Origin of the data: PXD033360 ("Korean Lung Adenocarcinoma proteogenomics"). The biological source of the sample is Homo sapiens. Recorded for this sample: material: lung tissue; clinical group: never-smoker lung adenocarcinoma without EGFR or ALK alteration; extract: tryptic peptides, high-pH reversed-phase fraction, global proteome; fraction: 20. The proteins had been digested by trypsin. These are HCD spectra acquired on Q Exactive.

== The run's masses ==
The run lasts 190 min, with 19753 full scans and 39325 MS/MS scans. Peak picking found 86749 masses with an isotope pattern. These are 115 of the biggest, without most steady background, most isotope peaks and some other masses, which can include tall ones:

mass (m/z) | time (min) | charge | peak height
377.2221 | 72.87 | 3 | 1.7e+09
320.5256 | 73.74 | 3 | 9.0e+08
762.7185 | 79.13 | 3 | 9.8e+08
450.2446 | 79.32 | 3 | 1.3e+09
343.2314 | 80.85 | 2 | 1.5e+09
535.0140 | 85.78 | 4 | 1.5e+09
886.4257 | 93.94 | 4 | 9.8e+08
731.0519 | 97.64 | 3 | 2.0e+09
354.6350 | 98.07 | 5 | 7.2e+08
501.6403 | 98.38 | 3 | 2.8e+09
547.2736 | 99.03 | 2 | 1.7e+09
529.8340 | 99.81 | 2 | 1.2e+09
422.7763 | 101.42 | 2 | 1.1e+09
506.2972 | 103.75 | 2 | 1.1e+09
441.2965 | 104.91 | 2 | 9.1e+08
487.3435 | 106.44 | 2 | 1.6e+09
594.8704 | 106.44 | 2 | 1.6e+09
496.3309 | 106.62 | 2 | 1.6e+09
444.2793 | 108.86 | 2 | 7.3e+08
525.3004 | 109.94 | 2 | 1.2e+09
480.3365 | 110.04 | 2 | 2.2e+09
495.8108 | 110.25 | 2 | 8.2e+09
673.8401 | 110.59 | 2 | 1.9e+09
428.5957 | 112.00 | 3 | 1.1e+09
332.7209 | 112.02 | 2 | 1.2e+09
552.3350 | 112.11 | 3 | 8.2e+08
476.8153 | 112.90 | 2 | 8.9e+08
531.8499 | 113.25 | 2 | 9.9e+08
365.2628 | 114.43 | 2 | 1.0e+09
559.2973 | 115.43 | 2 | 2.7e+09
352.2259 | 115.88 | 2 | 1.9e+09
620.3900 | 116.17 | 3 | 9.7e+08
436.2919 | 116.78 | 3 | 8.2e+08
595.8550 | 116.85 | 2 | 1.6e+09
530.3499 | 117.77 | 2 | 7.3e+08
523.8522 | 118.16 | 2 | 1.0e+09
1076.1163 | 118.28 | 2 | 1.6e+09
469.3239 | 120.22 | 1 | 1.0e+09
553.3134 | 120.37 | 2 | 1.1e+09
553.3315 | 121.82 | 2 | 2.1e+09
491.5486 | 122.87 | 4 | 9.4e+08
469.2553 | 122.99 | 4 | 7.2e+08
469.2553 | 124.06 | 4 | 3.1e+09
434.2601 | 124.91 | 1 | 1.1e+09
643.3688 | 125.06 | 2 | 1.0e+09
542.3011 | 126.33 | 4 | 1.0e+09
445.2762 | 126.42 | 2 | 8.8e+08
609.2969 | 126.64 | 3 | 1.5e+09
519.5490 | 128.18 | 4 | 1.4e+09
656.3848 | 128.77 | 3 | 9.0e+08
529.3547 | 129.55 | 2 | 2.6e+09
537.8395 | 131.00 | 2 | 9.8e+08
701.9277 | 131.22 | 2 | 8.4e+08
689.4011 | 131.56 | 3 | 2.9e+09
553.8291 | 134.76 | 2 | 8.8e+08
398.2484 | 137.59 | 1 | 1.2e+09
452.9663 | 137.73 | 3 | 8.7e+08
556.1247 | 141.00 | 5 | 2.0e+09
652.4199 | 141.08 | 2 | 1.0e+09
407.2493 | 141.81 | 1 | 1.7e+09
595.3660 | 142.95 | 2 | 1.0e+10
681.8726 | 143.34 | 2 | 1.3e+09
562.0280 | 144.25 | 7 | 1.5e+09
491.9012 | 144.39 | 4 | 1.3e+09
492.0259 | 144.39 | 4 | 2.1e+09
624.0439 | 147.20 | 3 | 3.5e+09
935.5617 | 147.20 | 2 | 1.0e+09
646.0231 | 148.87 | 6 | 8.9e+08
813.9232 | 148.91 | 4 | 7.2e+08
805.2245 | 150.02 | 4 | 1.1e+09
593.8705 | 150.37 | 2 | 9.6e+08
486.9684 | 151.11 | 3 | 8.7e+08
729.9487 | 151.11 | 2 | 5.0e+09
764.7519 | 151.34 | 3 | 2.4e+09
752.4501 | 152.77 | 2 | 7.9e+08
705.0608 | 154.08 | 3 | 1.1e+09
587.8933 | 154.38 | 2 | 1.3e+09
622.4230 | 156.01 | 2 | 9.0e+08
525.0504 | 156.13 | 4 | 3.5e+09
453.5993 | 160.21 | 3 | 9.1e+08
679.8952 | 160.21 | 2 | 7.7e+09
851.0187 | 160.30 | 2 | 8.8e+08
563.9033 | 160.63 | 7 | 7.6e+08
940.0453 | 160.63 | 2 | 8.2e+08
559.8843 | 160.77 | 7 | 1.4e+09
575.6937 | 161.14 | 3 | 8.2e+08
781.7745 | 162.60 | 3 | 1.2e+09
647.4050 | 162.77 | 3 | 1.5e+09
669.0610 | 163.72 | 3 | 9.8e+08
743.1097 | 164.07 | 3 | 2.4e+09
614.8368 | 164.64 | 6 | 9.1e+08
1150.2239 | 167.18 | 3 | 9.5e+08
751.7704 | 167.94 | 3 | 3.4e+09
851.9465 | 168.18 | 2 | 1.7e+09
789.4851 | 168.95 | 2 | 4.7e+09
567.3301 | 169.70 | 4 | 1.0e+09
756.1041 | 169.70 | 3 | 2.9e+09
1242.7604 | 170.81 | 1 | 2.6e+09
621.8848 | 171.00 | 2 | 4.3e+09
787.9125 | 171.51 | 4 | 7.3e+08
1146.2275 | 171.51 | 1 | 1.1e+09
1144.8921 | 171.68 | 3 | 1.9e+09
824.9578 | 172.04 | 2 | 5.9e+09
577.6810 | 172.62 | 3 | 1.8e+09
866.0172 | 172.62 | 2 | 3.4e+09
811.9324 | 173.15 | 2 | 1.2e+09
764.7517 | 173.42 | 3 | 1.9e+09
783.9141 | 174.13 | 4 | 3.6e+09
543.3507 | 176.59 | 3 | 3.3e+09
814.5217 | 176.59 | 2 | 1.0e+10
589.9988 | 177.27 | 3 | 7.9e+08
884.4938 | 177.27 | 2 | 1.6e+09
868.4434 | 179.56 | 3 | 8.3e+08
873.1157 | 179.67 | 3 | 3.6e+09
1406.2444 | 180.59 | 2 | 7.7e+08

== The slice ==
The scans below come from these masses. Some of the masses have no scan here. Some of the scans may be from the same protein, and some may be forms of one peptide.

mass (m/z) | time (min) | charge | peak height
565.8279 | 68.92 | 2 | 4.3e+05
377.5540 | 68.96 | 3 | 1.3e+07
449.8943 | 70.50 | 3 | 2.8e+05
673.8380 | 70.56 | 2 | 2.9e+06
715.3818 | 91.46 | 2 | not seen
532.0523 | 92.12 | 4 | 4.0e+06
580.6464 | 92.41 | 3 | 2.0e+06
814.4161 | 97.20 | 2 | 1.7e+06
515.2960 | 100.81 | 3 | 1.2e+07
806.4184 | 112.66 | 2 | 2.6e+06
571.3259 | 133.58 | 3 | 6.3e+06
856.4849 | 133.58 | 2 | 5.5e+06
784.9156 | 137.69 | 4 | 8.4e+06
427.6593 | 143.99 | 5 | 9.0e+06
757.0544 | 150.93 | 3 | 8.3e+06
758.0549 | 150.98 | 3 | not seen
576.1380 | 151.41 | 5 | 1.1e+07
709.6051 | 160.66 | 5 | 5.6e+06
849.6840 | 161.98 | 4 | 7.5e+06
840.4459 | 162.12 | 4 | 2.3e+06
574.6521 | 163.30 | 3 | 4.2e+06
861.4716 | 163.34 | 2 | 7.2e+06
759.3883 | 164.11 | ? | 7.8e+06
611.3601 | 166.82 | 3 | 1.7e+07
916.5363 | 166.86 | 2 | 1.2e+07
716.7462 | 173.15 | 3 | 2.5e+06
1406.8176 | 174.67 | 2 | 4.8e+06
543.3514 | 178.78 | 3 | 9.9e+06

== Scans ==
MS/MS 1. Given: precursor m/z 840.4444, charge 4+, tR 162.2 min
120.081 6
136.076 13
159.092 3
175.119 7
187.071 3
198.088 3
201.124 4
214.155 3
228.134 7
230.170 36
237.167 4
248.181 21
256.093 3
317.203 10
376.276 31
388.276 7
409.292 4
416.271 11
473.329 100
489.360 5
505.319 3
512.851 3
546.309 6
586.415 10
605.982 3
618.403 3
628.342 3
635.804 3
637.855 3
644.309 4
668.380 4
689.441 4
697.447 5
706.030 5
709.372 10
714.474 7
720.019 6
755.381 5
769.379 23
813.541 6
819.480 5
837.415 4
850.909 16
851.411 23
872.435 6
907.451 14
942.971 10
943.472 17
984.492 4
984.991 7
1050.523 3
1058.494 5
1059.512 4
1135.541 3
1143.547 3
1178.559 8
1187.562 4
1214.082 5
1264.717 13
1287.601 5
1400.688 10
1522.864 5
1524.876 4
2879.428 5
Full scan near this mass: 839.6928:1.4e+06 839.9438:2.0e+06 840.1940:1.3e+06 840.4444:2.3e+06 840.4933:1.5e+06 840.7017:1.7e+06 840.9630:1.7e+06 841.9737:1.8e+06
Shortlist:
1. [TMT6plex]-TGASYYGEQTLHYIATNGESAVVQLPK[TMT6plex] at M+3	75%
2. [TMT6plex]-TGASYYGEQTLHYIATN[Deamidated]GESAVVQLPK[TMT6plex] at M+2	25%
A deamidated peptide is hard to tell from a heavier isotope of the unmodified one.
Source protein: Eukaryotic translation initiation factor 2A (EIF2A, Q9BY44)
Identified fragments, assuming the first:
473.329 y2
230.170 tag ion
376.276 y1
769.379 b12++
851.411 b13++ M+1
943.472 b15++ M+1
850.909 b13++
907.451 b14++
136.076 Imm-Y
586.415 y3
709.372 b5
1400.688 b11
942.971 b15++
1178.559 b20-NH3++
984.991 b16-H2O++ M+1
714.474 y4
228.134 internal VQ
872.435 b6
813.541 y5
546.309 b4
697.447 y4-NH3
819.480 y14-H2O++
1287.601 b10
1058.494 b8
984.492 b16-H2O++
237.167 y2++
187.071 internal GE
1050.523 b17++
1143.547 b19++

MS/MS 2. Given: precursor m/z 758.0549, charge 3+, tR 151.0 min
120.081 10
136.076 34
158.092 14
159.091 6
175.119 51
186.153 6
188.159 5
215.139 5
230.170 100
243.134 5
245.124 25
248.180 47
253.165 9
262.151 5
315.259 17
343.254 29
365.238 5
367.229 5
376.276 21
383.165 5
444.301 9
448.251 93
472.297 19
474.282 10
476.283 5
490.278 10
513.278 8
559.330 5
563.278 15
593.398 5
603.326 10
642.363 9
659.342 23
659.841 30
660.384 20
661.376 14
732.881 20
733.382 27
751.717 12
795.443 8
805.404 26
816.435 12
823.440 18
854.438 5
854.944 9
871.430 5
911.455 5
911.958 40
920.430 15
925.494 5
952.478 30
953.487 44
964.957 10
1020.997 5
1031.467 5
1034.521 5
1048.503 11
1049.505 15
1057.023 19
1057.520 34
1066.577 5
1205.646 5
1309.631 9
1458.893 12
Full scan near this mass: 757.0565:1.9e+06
Shortlist:
1. [TMT6plex]-LESTYEIRQDIEDSVSR at M+3	98%
Source protein: RNA helicase aquarius (AQR, O60306)
Identified fragments:
230.170 tag ion
448.251 y4
175.119 y1
953.487 b6 M+1
911.958 b13++ M+1
136.076 Imm-Y
952.478 b6
659.841 y11++ M+1
343.254 b1
733.382 b10++ M+1
805.404 y7
245.124 y2-NH3
659.342 y11++
732.881 b10++
472.297 b2
823.440 b5
315.259 a1
920.430 y8
563.278 y5
158.092 y1-NH3
444.301 a2
642.363 b4-H2O
795.443 a5
513.278 internal IRQD
559.330 b3
911.455 b13++
262.151 y2
243.134 internal EI
1031.467 y9-NH3
215.139 internal EI-CO

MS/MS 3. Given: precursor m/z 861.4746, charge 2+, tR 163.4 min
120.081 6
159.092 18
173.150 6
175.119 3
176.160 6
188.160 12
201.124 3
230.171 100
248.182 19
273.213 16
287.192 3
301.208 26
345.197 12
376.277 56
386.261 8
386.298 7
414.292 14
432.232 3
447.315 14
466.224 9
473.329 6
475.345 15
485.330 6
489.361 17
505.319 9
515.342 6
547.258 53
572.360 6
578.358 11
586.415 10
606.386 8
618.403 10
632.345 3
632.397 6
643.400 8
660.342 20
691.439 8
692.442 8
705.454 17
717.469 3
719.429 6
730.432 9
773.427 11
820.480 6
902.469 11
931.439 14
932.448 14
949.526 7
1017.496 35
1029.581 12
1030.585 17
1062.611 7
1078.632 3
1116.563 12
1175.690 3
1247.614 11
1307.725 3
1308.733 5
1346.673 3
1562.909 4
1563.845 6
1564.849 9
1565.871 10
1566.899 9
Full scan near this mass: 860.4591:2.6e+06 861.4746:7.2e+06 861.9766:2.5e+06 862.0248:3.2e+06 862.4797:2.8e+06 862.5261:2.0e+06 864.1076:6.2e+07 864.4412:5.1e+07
Shortlist:
1. [TMT6plex]-DSDIIEDVMVK[TMT6plex]	99%
Source protein: Endonuclease domain-containing 1 protein (ENDOD1, O94919)
Identified fragments:
230.171 tag ion
376.277 y1
547.258 b3
1017.496 b7
660.342 b4
705.454 y4
475.345 y2
1116.563 b8
345.197 b1
902.469 b6
1247.614 b9
773.427 b5
606.386 y3
949.526 y6
1062.611 y7
820.480 y5
1175.690 y8
1346.673 b10
432.232 b2
632.345 a4

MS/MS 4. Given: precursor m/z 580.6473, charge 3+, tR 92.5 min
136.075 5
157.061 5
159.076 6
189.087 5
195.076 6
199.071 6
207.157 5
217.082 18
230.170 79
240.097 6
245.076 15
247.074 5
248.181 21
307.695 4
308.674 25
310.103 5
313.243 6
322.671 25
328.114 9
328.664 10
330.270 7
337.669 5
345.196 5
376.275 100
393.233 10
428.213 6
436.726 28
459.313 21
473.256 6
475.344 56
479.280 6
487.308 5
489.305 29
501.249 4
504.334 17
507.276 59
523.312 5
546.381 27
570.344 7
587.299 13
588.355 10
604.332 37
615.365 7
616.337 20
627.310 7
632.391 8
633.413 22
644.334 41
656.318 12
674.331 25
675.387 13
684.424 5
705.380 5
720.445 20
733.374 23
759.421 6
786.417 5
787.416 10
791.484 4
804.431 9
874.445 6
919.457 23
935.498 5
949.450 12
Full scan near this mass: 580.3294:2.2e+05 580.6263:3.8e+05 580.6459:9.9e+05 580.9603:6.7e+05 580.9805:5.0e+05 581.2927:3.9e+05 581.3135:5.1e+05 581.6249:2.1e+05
Shortlist:
1. K[TMT6plex]MDETDASSAVK[TMT6plex]	90%
2. [TMT6plex]-KMDETDASSAVK[TMT6plex]	5%
The site of the modification is ambiguous.
Source protein: TAR DNA-binding protein 43 (TARDBP, Q13148)
Identified fragments, assuming the first:
376.275 y1
230.170 tag ion
475.344 y2
604.332 b3
489.305 b2
546.381 y3
733.374 b4
633.413 y4
720.445 y5
949.450 b6
330.270 a1
705.380 a4
791.484 y6

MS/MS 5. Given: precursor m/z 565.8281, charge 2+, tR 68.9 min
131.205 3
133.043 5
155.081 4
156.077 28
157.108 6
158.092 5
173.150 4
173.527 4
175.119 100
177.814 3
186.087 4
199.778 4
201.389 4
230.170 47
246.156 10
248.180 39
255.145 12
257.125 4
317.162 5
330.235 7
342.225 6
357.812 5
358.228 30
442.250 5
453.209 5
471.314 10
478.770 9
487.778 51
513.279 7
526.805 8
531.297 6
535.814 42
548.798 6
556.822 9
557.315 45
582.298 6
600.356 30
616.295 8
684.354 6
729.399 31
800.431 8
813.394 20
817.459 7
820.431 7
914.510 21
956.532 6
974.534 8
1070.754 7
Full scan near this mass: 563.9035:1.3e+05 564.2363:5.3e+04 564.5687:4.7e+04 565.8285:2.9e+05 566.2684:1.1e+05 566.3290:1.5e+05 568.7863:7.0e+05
Shortlist:
1. [TMT6plex]-QLEEARR	95%
Source protein: Cell division cycle 5-like protein (CDC5L, Q99459) (or a close relative)
Identified fragments:
175.119 y1
230.170 tag ion
557.315 precursor-NH3++
729.399 b4
600.356 b3
358.228 b1
471.314 b2
478.770 b6++
556.822 precursor-H2O++
800.431 b5
330.235 a1
513.279 y4-H2O
531.297 y4
157.108 y1-H2O
956.532 b6
158.092 y1-NH3

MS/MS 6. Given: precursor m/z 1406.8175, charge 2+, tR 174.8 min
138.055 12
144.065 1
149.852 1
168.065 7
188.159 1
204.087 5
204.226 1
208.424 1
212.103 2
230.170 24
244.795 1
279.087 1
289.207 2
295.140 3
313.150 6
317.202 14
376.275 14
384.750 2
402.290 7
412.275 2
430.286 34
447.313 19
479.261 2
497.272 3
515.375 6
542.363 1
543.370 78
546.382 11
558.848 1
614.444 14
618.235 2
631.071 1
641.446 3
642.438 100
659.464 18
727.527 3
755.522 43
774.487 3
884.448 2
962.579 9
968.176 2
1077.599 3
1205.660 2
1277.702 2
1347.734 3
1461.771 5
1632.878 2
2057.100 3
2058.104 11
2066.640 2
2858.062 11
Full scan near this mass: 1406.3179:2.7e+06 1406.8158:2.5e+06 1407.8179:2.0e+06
Shortlist: unassigned

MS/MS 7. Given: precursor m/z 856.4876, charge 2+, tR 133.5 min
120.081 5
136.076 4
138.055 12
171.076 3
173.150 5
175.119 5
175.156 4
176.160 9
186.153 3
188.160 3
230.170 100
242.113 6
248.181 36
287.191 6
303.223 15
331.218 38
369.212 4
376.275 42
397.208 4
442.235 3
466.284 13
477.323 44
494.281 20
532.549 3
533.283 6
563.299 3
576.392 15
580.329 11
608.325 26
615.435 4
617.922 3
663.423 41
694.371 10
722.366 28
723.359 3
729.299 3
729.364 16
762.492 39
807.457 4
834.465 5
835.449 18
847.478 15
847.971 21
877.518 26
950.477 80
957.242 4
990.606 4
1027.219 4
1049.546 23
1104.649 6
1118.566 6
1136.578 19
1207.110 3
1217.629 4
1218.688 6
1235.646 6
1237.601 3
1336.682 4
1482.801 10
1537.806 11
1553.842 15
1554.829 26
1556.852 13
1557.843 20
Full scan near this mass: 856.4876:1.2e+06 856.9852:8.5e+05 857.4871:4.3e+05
Shortlist:
1. [TMT6plex]-TYNNLDVSVTK[TMT6plex]	99%
Source protein: 5'-AMP-activated protein kinase subunit gamma-1 (PRKAG1, P54619)
Identified fragments:
230.170 tag ion
950.477 b6
477.323 y2
376.275 y1
663.423 y4
762.492 y5
331.218 b1
722.366 b4
608.325 b3
877.518 y6
1049.546 b7
847.971 precursor-NH3++
494.281 b2
1136.578 b8
835.449 b5
303.223 a1
576.392 y3
847.478 precursor-H2O++
466.284 a2
580.329 a3
694.371 a4
1235.646 b9
1118.566 b8-H2O
1218.688 y9
1104.649 y8
990.606 y7
807.457 a5
1217.629 b9-H2O
1336.682 b10
136.076 Imm-Y

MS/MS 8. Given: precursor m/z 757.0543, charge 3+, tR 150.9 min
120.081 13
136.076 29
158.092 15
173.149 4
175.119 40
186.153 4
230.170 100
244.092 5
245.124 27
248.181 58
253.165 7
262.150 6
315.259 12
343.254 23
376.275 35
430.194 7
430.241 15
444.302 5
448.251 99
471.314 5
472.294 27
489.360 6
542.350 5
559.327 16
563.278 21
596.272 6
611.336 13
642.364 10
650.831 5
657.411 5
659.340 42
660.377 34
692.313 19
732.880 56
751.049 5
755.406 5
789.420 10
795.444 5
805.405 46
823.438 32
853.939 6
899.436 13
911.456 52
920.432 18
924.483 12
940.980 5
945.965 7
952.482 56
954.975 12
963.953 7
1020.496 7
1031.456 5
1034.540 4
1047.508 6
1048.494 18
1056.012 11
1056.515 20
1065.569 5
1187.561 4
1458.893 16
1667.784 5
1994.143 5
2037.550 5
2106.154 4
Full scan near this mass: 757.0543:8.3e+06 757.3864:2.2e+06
Shortlist:
1. [TMT6plex]-LESTYEIRQDIEDSVSR	99%
Source protein: RNA helicase aquarius (AQR, O60306)
Identified fragments:
230.170 tag ion
448.251 y4
732.880 b10++
952.482 b6
911.456 b13++
805.405 y7
659.340 y11++
175.119 y1
660.377 b4
823.438 b5
136.076 Imm-Y
245.124 y2-NH3
472.294 b2
343.254 b1
563.278 y5
692.313 y6
920.432 y8
1048.494 y9
559.327 b3
430.241 y4-H2O
158.092 y1-NH3
611.336 b8++
899.436 y15++
315.259 a1
954.975 b14++
924.483 a6
789.420 b11++
642.364 b4-H2O
963.953 y16++
945.965 b14-H2O++
262.150 y2
853.939 b12++
751.049 precursor-H2O+++
795.444 a5
650.831 y11-NH3++
1031.456 y9-NH3
1065.569 b7
444.302 a2
244.092 internal QD
1187.561 y10-NH3

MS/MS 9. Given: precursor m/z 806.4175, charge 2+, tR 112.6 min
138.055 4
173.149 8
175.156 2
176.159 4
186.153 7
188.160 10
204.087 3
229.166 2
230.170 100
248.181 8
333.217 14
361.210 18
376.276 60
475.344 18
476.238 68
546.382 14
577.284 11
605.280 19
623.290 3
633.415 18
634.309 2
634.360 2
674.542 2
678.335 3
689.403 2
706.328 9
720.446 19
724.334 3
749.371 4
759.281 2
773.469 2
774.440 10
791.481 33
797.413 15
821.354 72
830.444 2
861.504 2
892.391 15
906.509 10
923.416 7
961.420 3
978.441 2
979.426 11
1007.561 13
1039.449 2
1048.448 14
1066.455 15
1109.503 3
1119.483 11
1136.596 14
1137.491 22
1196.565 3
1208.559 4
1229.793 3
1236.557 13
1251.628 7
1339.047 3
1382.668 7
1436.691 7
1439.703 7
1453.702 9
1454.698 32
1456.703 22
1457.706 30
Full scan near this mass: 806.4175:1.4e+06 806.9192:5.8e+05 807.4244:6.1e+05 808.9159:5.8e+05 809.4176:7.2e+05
Against scan 4, this peptide measures about 128.10 Da lighter. Shared peaks include that scan's y1, y2, y3, y4, y5 and y6. Moved by the same mass: scan 4's b2 to 361.210 (b1 here), b3 to 476.238 (b2 here), b4 to 605.280 (b3 here), b6 to 821.354 (b5 here).
Shortlist:
1. [TMT6plex]-MDETDASSAVK[TMT6plex]	99%
Source protein: TAR DNA-binding protein 43 (TARDBP, Q13148)
Identified fragments:
230.170 tag ion
821.354 b5
476.238 b2
376.276 y1
791.481 y6
1137.491 b9
605.280 b3
720.446 y5
475.344 y2
361.210 b1
633.415 y4
797.413 precursor-H2O++
892.391 b6
1066.455 b8
1048.448 b8-H2O
546.382 y3
1136.596 y9
333.217 a1
1007.561 y8
1236.557 b10
979.426 b7
577.284 a3
1119.483 b9-H2O
906.509 y7
706.328 b4
1251.628 y10
1208.559 a10
678.335 a4
1109.503 a9
961.420 b7-H2O
773.469 y6-H2O

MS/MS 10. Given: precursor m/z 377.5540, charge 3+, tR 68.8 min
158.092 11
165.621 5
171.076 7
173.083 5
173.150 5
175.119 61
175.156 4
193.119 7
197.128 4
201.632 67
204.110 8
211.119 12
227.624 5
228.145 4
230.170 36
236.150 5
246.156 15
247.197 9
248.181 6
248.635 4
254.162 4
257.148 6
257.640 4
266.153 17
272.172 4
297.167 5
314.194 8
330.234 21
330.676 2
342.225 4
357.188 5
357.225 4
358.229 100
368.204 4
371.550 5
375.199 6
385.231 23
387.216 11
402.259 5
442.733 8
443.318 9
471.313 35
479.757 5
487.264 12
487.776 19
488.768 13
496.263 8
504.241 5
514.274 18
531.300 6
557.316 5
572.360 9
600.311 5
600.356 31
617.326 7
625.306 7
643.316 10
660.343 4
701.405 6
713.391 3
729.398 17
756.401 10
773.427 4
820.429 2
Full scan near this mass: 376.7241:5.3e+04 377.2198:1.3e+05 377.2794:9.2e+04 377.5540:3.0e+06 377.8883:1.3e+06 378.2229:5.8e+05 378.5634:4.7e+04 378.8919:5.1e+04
The same neutral mass as scan 5, in a different charge state and at about the same time. The peaks in common include scan 5's b1, b2, b3, b4, y1 and y4.
Shortlist:
1. [TMT6plex]-QLEEARR	99%
Source protein: Cell division cycle 5-like protein (CDC5L, Q99459) (or a close relative)
Identified fragments:
358.229 b1
201.632 y3++
175.119 y1
230.170 tag ion
471.313 b2
600.356 b3
385.231 y3-NH3
330.234 a1
514.274 y4-NH3
266.153 y4++
729.398 b4
387.216 y6++
158.092 y1-NH3
643.316 y5-NH3
756.401 y6-NH3
572.360 a3
443.318 a2
314.194 y2-NH3
193.119 y3-NH3++
257.148 y4-H2O++
701.405 a4
531.300 y4
402.259 y3
357.188 internal EAR
371.550 precursor-H2O+++
773.427 y6
257.640 y4-NH3++
228.145 internal AR
660.343 y5
330.676 y5++

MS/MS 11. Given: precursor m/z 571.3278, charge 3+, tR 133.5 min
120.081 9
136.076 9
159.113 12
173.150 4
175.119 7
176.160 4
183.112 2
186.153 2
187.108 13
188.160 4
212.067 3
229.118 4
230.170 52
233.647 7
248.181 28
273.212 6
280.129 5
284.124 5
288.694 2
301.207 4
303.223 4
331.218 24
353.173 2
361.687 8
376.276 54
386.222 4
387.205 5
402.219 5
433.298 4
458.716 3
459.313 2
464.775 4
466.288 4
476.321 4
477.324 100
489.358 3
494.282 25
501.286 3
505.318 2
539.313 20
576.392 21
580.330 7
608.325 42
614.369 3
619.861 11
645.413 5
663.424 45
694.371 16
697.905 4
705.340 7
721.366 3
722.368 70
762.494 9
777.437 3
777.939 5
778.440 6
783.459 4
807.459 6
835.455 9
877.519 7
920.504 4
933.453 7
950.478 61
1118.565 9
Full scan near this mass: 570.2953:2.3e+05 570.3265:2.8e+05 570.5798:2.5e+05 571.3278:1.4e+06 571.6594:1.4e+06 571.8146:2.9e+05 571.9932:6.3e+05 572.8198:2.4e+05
Same neutral mass as scan 7, at another charge and at about the same time. Recurring here: scan 7's b5, b6, y1, y2, y3, y4, y5 and y6.
Shortlist:
1. [TMT6plex]-TYNNLDVSVTK[TMT6plex]	99%
Source protein: 5'-AMP-activated protein kinase subunit gamma-1 (PRKAG1, P54619)
Identified fragments:
477.324 y2
722.368 b4
950.478 b6
376.276 y1
230.170 tag ion
663.424 y4
608.325 b3
494.282 b2
331.218 b1
576.392 y3
694.371 a4
187.108 internal VS
159.113 internal VS-CO
762.494 y5
1118.565 b8-H2O
835.455 b5
136.076 Imm-Y
933.453 b6-NH3
705.340 b4-NH3
877.519 y6
580.330 a3
807.459 a5
645.413 y4-H2O
466.288 a2
303.223 a1
229.118 internal LD
459.313 y2-H2O

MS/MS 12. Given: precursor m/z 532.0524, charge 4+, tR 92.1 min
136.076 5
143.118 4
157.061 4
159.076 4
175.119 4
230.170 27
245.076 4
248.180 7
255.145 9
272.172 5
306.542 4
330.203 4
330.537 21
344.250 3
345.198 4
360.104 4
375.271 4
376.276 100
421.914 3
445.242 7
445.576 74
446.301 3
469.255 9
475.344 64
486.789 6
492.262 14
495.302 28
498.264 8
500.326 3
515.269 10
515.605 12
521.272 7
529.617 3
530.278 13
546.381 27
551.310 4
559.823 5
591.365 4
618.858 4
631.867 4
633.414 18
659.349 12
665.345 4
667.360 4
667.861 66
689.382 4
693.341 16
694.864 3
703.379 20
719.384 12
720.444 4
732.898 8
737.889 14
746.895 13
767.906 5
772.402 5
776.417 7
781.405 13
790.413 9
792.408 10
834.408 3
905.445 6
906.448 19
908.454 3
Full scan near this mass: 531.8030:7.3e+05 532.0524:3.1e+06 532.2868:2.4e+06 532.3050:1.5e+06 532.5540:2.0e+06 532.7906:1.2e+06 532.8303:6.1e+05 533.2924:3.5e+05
Against scan 4, this peptide measures about 385.26 Da heavier. Recurring here: that scan's y1, y2, y3, y4 and y5.
Shortlist:
1. [TMT6plex]-RK[TMT6plex]MDETDASSAVK[TMT6plex]	99%
Source protein: TAR DNA-binding protein 43 (TARDBP, Q13148)
Identified fragments:
376.276 y1
445.576 b7+++
667.861 b7++
475.344 y2
495.302 b4++
546.381 y3
230.170 tag ion
330.537 b4+++
703.379 b8++
633.414 y4
737.889 b9-H2O++
781.405 b10-H2O++
746.895 b9++
659.349 b7-NH3++
469.255 b8+++
790.413 b10++
498.264 b9+++
445.242 y7-NH3++
486.789 b4-NH3++
559.823 b5++
245.076 internal DE
159.076 internal AS
551.310 b5-NH3++
720.444 y5
694.864 b8-NH3++

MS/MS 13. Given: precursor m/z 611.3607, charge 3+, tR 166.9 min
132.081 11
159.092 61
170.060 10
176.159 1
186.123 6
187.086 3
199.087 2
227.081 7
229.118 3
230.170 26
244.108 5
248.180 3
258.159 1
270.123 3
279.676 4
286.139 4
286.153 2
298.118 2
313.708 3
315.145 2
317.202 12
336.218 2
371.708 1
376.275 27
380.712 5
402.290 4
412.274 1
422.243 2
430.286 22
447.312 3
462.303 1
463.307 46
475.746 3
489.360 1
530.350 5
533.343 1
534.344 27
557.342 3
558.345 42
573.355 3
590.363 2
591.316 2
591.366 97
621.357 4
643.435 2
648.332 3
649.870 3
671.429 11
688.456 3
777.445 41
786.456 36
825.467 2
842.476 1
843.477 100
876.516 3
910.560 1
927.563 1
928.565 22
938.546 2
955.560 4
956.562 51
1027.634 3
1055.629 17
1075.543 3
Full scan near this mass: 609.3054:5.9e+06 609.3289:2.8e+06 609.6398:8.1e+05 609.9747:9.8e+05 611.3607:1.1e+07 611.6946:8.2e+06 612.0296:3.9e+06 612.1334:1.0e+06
Shortlist:
1. [TMT6plex]-SIQLDGLVWGASK[TMT6plex]	99%
Source protein: Elongation factor 1-delta (EEF1D, P29692)
Identified fragments:
843.477 b6
591.366 y4
159.092 Imm-W
956.562 b7
463.307 y2
558.345 b3
777.445 y5
786.456 b5
376.275 y1
534.344 y3
230.170 tag ion
430.286 b2
928.565 a7
1055.629 b8
317.202 b1
671.429 b4
244.108 internal WG
530.350 a3
380.712 y5-NH3++
286.139 internal LDG
402.290 a2
1027.634 a8
573.355 y4-H2O
229.118 internal LD
876.516 y6
286.153 internal VW
643.435 a4
938.546 b7-H2O
825.467 b6-H2O
315.145 internal WGA
412.274 b2-H2O
258.159 internal VW-CO

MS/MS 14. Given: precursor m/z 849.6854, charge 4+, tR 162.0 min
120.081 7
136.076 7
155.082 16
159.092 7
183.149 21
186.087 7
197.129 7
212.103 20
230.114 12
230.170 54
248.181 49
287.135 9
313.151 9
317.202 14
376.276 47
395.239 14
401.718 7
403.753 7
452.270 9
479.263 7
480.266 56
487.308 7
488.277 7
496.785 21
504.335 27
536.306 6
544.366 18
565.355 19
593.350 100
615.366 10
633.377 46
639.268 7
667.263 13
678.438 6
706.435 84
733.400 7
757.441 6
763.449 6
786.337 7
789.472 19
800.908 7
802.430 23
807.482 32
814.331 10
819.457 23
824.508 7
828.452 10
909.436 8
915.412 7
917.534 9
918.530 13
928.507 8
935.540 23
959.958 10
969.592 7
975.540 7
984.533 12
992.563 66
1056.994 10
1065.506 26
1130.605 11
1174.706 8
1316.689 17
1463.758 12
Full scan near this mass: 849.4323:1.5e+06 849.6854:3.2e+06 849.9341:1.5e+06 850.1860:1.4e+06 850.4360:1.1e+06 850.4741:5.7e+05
Shortlist:
1. [TMT6plex]-SYILTQGPLPNTC[Carbamidomethyl]GHFWEM[Oxidation]VWEQK[TMT6plex]	90%
Source protein: Tyrosine-protein phosphatase non-receptor type 1 (PTPN1, P18031)
Identified fragments:
593.350 b3
706.435 b4
992.563 b7
480.266 b2
230.170 tag ion
376.276 y1
633.377 y3
807.482 b5
504.335 y2
802.430 y4-NH3
935.540 b6
819.457 y4
212.103 internal PN
565.355 a3
789.472 b5-H2O
1316.689 y8-CH4SO
155.082 internal GP
317.202 b1
918.530 y5
667.263 internal PNTC[Carbamidomethyl]GH
230.114 internal TQ
1463.758 y9-CH4SO
1130.605 y7-CH4SO
615.366 y3-H2O
452.270 a2
917.534 b6-H2O
287.135 internal TQG
313.151 internal PNT
120.081 Imm-F
159.092 Imm-W
136.076 Imm-Y
401.718 y4-NH3++
487.308 y2-NH3
975.540 b7-NH3
186.087 internal QG
678.438 a4

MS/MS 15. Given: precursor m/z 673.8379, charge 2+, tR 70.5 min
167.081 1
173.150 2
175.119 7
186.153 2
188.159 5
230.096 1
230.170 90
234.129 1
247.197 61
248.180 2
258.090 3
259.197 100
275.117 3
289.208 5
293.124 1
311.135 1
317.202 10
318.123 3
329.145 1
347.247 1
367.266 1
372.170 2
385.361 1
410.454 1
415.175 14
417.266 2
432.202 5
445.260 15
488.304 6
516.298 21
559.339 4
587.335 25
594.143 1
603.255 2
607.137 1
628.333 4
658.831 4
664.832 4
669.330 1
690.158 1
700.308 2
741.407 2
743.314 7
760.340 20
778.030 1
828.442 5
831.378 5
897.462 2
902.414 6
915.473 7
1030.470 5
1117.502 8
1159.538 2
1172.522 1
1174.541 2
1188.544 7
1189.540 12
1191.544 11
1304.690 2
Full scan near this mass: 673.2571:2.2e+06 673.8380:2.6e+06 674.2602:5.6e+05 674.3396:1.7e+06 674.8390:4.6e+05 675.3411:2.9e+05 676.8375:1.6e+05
Shortlist:
1. [TMT6plex]-SQAAPGSSPC[Carbamidomethyl]R	99%
Source protein: Actin filament-associated protein 1 (AFAP1, Q8N556)
Identified fragments:
230.170 tag ion
587.335 b4
516.298 b3
760.340 y7
445.260 b2
415.175 y3-NH3
317.202 b1
175.119 y1
915.473 b8
743.314 y7-NH3
488.304 a3
902.414 y9
432.202 y3
1030.470 y10
831.378 y8
289.208 a1
828.442 b7
664.832 precursor-H2O++
559.339 a4
318.123 y2-NH3
741.407 b6
417.266 a2
897.462 b8-H2O
329.145 internal PGSS

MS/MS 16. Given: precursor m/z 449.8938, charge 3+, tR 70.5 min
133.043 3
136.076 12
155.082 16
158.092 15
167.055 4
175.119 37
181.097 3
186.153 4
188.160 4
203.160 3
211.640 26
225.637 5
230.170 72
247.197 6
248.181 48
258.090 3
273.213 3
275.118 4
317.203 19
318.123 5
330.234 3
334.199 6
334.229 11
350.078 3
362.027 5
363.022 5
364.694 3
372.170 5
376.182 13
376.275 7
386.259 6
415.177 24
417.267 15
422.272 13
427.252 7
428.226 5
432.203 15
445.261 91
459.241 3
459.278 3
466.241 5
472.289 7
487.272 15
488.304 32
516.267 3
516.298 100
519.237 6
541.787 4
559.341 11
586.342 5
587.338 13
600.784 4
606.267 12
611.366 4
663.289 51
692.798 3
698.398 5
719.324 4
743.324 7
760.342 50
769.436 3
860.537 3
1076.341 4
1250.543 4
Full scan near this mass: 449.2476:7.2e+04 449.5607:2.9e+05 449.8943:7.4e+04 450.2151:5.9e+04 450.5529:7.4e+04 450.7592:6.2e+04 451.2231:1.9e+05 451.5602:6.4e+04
Shortlist:
1. [TMT6plex]-SQAAPGSSPC[Carbamidomethyl]R at M+1	99%
Source protein: Actin filament-associated protein 1 (AFAP1, Q8N556)
Identified fragments:
516.298 b3
445.261 b2
230.170 tag ion
663.289 y6
760.342 y7
175.119 y1
488.304 a3
415.177 y3-NH3
317.203 b1
155.082 internal PG
432.203 y3
417.267 a2
158.092 y1-NH3
587.338 b4
606.267 y5
559.341 a4
427.252 b2-H2O
519.237 y4
318.123 y2-NH3
258.090 internal PC[Carbamidomethyl]
133.043 Imm-C(cam)

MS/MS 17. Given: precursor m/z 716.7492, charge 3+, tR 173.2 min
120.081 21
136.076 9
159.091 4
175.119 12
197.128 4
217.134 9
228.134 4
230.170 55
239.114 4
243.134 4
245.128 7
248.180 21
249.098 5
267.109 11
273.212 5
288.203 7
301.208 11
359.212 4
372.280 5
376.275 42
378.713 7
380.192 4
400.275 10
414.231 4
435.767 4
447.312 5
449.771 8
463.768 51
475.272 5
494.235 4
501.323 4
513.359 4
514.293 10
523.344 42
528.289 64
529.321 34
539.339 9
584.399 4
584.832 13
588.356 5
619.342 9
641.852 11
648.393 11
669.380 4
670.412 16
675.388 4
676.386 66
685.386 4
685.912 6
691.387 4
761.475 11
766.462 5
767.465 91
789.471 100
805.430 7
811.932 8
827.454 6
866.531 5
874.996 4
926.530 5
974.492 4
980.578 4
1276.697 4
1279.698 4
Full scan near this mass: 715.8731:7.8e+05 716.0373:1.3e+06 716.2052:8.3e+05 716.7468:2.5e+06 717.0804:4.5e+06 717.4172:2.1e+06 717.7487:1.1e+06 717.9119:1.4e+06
Shortlist:
1. [TMT6plex]-AVEFLHELNVPFFK[TMT6plex]	99%
Source protein: N-acetylneuraminate-9-phosphate synthase (NANS, Q9NR45)
Identified fragments:
789.471 b5
767.465 y4
676.386 b4
528.289 b7++
230.170 tag ion
463.768 b6++
523.344 y2
376.275 y1
529.321 b3
120.081 Imm-F
670.412 y3
584.832 b8++
641.852 b9++
648.393 a4
267.109 internal HE
301.208 b1
761.475 a5
400.275 b2
217.134 internal PF-CO
245.128 internal PF
926.530 b6
866.531 y5
372.280 a2
273.212 a1
249.098 internal HE-H2O
239.114 internal HE-CO
494.235 internal HELN
228.134 internal LN
980.578 y6
380.192 internal LHE
501.323 a3
243.134 internal EL
691.387 b10++
197.128 internal VP

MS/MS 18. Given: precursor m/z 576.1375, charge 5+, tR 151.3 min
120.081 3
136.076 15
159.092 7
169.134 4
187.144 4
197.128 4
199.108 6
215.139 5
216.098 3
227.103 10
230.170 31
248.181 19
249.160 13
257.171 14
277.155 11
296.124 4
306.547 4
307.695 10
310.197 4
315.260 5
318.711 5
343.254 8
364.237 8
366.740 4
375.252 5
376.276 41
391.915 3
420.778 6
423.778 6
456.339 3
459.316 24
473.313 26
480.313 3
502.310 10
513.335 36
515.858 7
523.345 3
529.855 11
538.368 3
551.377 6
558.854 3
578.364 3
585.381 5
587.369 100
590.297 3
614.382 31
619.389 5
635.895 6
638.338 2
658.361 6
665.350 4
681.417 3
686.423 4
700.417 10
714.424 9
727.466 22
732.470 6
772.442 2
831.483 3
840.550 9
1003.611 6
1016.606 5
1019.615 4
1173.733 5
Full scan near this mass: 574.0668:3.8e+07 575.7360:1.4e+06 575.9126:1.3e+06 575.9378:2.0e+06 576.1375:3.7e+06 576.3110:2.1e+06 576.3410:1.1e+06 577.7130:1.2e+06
Shortlist:
1. [TMT6plex]-IHRLPVIDPESGNTLYILTHK[TMT6plex] at M+2	90%
2. [TMT6plex]-IHRLPVIDPESGN[Deamidated]TLYILTHK[TMT6plex] at M+1	10%
A deamidated peptide is hard to tell from a heavier isotope of the unmodified one.
Source protein: 5'-AMP-activated protein kinase subunit gamma-1 (PRKAG1, P54619)
Identified fragments, assuming the first:
587.369 b8++
376.276 y1
513.335 y2
230.170 tag ion
614.382 y3
473.313 b6++
727.466 y4
136.076 Imm-Y
257.171 y2++
249.160 internal LY-CO
277.155 internal LY
529.855 b7++
307.695 y3++
700.417 b10++
502.310 y6++
227.103 internal PE
840.550 y5
343.254 b1
364.237 y4++
420.778 y5++
732.470 b4-NH3
635.895 b9++
423.778 b5++
199.108 internal PE-CO
1003.611 y6
215.139 internal TL
1173.733 b8
375.252 b4++
318.711 b3++
619.389 b3-NH3
315.260 a1
187.144 internal TL-CO
169.134 internal PV-CO
197.128 internal PV
310.197 b3-NH3++
366.740 b4-NH3++
216.098 internal NT
558.854 y7++
391.915 b8+++
578.364 b8-H2O++
480.313 b2
772.442 b12++

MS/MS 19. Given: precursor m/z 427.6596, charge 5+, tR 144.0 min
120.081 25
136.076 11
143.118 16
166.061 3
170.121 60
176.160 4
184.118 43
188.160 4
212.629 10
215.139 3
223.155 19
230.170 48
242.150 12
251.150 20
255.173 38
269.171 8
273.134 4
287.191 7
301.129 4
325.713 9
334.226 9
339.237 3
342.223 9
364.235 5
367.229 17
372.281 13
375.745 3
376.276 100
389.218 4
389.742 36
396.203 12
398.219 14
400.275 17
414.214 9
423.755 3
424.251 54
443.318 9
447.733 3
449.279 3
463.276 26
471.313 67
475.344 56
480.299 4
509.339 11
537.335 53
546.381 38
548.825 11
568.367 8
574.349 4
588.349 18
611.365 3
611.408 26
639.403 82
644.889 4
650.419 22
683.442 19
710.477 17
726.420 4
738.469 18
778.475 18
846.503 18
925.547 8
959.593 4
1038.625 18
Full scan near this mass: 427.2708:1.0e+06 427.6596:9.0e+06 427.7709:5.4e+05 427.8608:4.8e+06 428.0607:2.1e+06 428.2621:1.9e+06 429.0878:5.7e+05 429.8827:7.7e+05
Shortlist:
1. [TMT6plex]-HGILQFLHIYHAVK[TMT6plex]	99%
Source protein: Glutamate--cysteine ligase catalytic subunit (GCLC, P48506)
Identified fragments:
376.276 y1
475.344 y2
424.251 b2
537.335 b3
230.170 tag ion
184.118 b1++
546.381 y3
389.742 b5++
463.276 b6++
120.081 Imm-F
650.419 b4
251.150 internal LH
683.442 y4
223.155 internal LH-CO
846.503 y5
588.349 b8++
778.475 b5
1038.625 b7
367.229 b1
398.219 internal FLH
242.150 internal LQ
509.339 a3
136.076 Imm-Y
548.825 y7++
212.629 b2++
325.713 b4++
342.223 y4++
414.214 internal HIY
925.547 b6
269.171 b3++
364.235 internal LHI
959.593 y6
644.889 b9++
480.299 y6++
301.129 internal YH
389.218 internal LQF
726.420 b10++
273.134 internal YH-CO
339.237 a1
423.755 y5++

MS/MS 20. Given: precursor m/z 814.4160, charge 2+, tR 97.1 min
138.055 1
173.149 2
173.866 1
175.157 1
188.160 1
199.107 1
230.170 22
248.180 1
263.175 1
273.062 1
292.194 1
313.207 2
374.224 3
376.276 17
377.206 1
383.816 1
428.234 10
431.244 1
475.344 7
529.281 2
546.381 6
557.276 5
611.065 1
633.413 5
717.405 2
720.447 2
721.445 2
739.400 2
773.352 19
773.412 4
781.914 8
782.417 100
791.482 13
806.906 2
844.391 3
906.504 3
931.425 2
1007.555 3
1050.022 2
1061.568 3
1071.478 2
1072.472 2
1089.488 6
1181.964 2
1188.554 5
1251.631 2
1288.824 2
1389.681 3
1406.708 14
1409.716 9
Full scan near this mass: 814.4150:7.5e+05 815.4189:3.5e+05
Relative to scan 9, the neutral mass is about 16.00 Da heavier. The peaks in common include that scan's y2, y3, y4, y5, y6, y7, y8 and y10. Shifted by that mass: scan 9's b1 to 377.206.
Shortlist:
1. [TMT6plex]-M[Oxidation]DETDASSAVK[TMT6plex]	99%
Source protein: TAR DNA-binding protein 43 (TARDBP, Q13148)
Identified fragments:
782.417 precursor-CH4SO++
230.170 tag ion
773.352 b5-CH4SO
376.276 y1
791.482 y6
428.234 b2-CH4SO
475.344 y2
1089.488 b9-CH4SO
546.381 y3
633.413 y4
1188.554 b10-CH4SO
557.276 b3-CH4SO
844.391 b6-CH4SO
906.504 y7
1007.555 y8
1251.631 y10
720.447 y5
931.425 b7-CH4SO
377.206 b1

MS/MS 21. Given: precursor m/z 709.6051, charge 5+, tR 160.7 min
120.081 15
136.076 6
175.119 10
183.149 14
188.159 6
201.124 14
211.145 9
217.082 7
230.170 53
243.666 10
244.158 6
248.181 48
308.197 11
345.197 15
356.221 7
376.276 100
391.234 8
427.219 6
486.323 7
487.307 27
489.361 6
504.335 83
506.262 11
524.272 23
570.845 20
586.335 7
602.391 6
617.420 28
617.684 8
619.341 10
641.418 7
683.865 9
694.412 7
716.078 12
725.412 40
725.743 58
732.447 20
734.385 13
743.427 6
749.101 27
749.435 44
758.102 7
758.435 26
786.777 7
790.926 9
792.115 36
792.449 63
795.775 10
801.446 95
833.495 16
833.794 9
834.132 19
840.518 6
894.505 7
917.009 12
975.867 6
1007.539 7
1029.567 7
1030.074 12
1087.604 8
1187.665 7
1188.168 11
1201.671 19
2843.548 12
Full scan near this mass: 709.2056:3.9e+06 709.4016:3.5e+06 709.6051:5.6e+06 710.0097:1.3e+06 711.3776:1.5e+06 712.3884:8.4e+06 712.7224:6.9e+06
Shortlist:
1. [TMT6plex]-DLPRPSEVNETILRPLNVEPPLTDLQK[TMT6plex] at M+2	99%
Source protein: Cell division cycle 5-like protein (CDC5L, Q99459)
Identified fragments:
376.276 y1
801.446 b19+++
504.335 y2
725.743 b17+++ M+1
230.170 tag ion
725.412 b17+++
617.420 y3
487.307 y2-NH3
758.435 b18+++
524.272 internal PPLTD
570.845 y8++
732.447 y4
1201.671 b19++
834.132 b20+++ M+1
833.495 y5
345.197 b1
183.149 internal LP-CO
734.385 b11++
917.009 b14-NH3++
308.197 internal PPL
619.341 b9++
833.794 b20+++
790.926 b12++
683.865 b10++
211.145 internal LP
1087.604 b17++
486.323 y2-H2O
217.082 internal SE
694.412 b4-NH3
1007.539 b7-NH3
356.221 b4++
244.158 y2-NH3++
427.219 internal PLTD
975.867 b24+++

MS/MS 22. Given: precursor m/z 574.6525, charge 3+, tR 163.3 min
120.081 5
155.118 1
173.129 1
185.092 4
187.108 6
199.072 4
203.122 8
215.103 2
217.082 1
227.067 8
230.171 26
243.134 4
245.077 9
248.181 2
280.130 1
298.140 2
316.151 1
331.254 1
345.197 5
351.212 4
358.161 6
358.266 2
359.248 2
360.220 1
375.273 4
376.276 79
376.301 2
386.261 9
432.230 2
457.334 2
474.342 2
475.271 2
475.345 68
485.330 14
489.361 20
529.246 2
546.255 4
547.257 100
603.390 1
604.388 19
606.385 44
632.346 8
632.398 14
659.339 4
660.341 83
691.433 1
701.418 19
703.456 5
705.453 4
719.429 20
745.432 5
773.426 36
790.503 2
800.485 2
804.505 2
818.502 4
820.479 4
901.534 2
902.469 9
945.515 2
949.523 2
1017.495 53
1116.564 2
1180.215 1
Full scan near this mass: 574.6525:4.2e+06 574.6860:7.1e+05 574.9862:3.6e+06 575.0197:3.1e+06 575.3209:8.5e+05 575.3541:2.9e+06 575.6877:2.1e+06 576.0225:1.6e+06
Same neutral mass as scan 3, at another charge and at about the same time. Shared peaks include that scan's b7, b8, y1, y2, y3, y4, y5 and y6.
Shortlist:
1. [TMT6plex]-DSDIIEDVMVK[TMT6plex]	99%
Source protein: Endonuclease domain-containing 1 protein (ENDOD1, O94919)
Identified fragments:
547.257 b3
660.341 b4
376.276 y1
475.345 y2
1017.495 b7
606.385 y3
773.426 b5
230.171 tag ion
902.469 b6
245.077 internal ED
632.346 a4
227.067 internal ED-H2O
187.108 internal DV-CO
358.161 internal IED
345.197 b1
745.432 a5
243.134 internal IE
705.453 y4
820.479 y5
432.230 b2
358.266 y1-H2O
215.103 internal DV
475.271 y6++
1116.564 b8
949.523 y6
529.246 b3-H2O
359.248 y1-NH3
298.140 internal SDI-H2O
457.334 y2-H2O
316.151 internal SDI
217.082 internal ED-CO

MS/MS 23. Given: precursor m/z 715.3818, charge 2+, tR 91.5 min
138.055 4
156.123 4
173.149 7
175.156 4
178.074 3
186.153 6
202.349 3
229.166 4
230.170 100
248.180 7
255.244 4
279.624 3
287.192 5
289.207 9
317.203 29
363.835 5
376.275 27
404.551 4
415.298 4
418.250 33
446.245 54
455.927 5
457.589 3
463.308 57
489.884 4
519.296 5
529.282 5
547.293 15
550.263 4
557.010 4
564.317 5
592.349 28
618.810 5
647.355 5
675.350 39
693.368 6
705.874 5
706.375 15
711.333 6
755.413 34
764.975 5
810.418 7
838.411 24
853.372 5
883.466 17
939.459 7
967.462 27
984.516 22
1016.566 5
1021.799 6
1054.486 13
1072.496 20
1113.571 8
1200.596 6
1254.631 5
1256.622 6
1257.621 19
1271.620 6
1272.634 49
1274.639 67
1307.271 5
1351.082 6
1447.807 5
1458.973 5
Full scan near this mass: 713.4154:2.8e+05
Shortlist:
1. [TMT6plex]-SETQYESK[TMT6plex]	99%
Source protein: 14-3-3 protein gamma (YWHAG, P61981)
Identified fragments:
230.170 tag ion
463.308 y2
446.245 b2
675.350 b4
755.413 y4
418.250 a2
317.203 b1
592.349 y3
376.275 y1
967.462 b6
838.411 b5
984.516 y6
883.466 y5
706.375 precursor-H2O++
547.293 b3
1054.486 b7
289.207 a1
1113.571 y7
810.418 a5
939.459 a6
647.355 a4
519.296 a3
529.282 b3-H2O

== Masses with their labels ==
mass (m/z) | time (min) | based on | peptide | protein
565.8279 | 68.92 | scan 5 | [TMT6plex]-QLEEARR | CDC5L (or a close relative)
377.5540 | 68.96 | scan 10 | [TMT6plex]-QLEEARR | CDC5L (or a close relative)
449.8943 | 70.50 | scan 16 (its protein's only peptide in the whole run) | [TMT6plex]-SQAAPGSSPC[Carbamidomethyl]R at M+1 | AFAP1 (rests on one peptide)
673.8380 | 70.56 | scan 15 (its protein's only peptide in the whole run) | [TMT6plex]-SQAAPGSSPC[Carbamidomethyl]R | AFAP1 (rests on one peptide)
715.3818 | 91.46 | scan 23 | [TMT6plex]-SETQYESK[TMT6plex] | YWHAG
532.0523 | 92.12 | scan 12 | [TMT6plex]-RK[TMT6plex]MDETDASSAVK[TMT6plex] | TARDBP
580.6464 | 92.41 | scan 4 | K[TMT6plex]MDETDASSAVK[TMT6plex] (site uncertain) | TARDBP
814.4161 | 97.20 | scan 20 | [TMT6plex]-M[Oxidation]DETDASSAVK[TMT6plex] | TARDBP
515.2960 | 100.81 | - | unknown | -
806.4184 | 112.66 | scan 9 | [TMT6plex]-MDETDASSAVK[TMT6plex] | TARDBP
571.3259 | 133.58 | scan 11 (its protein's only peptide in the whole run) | [TMT6plex]-TYNNLDVSVTK[TMT6plex] | PRKAG1 (rests on one peptide)
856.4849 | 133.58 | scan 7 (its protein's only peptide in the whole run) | [TMT6plex]-TYNNLDVSVTK[TMT6plex] | PRKAG1 (rests on one peptide)
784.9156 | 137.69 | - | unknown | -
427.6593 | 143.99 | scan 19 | [TMT6plex]-HGILQFLHIYHAVK[TMT6plex] | GCLC
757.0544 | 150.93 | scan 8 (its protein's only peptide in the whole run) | [TMT6plex]-LESTYEIRQDIEDSVSR | AQR (rests on one peptide)
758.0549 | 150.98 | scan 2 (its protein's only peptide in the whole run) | [TMT6plex]-LESTYEIRQDIEDSVSR at M+3 | AQR (rests on one peptide)
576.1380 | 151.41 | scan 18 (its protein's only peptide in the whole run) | [TMT6plex]-IHRLPVIDPESGNTLYILTHK[TMT6plex] at M+2 | PRKAG1 (rests on one peptide)
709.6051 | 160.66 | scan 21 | [TMT6plex]-DLPRPSEVNETILRPLNVEPPLTDLQK[TMT6plex] at M+2 | CDC5L
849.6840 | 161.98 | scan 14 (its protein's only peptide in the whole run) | [TMT6plex]-SYILTQGPLPNTC[Carbamidomethyl]GHFWEM[Oxidation]VWEQK[TMT6plex] | PTPN1 (rests on one peptide)
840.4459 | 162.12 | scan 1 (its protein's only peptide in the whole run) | [TMT6plex]-TGASYYGEQTLHYIATNGESAVVQLPK[TMT6plex] at M+3 (uncertain) | EIF2A (rests on one peptide)
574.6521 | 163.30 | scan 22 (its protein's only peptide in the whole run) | [TMT6plex]-DSDIIEDVMVK[TMT6plex] | ENDOD1 (rests on one peptide)
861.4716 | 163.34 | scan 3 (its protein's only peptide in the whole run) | [TMT6plex]-DSDIIEDVMVK[TMT6plex] | ENDOD1 (rests on one peptide)
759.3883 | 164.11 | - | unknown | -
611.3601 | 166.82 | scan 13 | [TMT6plex]-SIQLDGLVWGASK[TMT6plex] | EEF1D
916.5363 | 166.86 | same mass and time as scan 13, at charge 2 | [TMT6plex]-SIQLDGLVWGASK[TMT6plex] | EEF1D
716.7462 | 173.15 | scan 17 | [TMT6plex]-AVEFLHELNVPFFK[TMT6plex] | NANS
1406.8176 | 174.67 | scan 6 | unknown | -
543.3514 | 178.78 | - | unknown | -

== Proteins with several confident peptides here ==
- Scans 4, 9, 12 and 20: 3 peptides of TAR DNA-binding protein 43 (TARDBP, Q13148). These scans cover residues 83-95 of its 414 residues.
- Scans 5, 10 and 21: 2 peptides of Cell division cycle 5-like protein (CDC5L, Q99459). These scans cover residues 175-181 and 544-570 of its 802 residues. 1 of the peptides could also come from a close relative.
- Scans 7, 11 and 18: 2 peptides of 5'-AMP-activated protein kinase subunit gamma-1 (PRKAG1, P54619). These scans cover residues 150-170 and 254-264 of its 331 residues.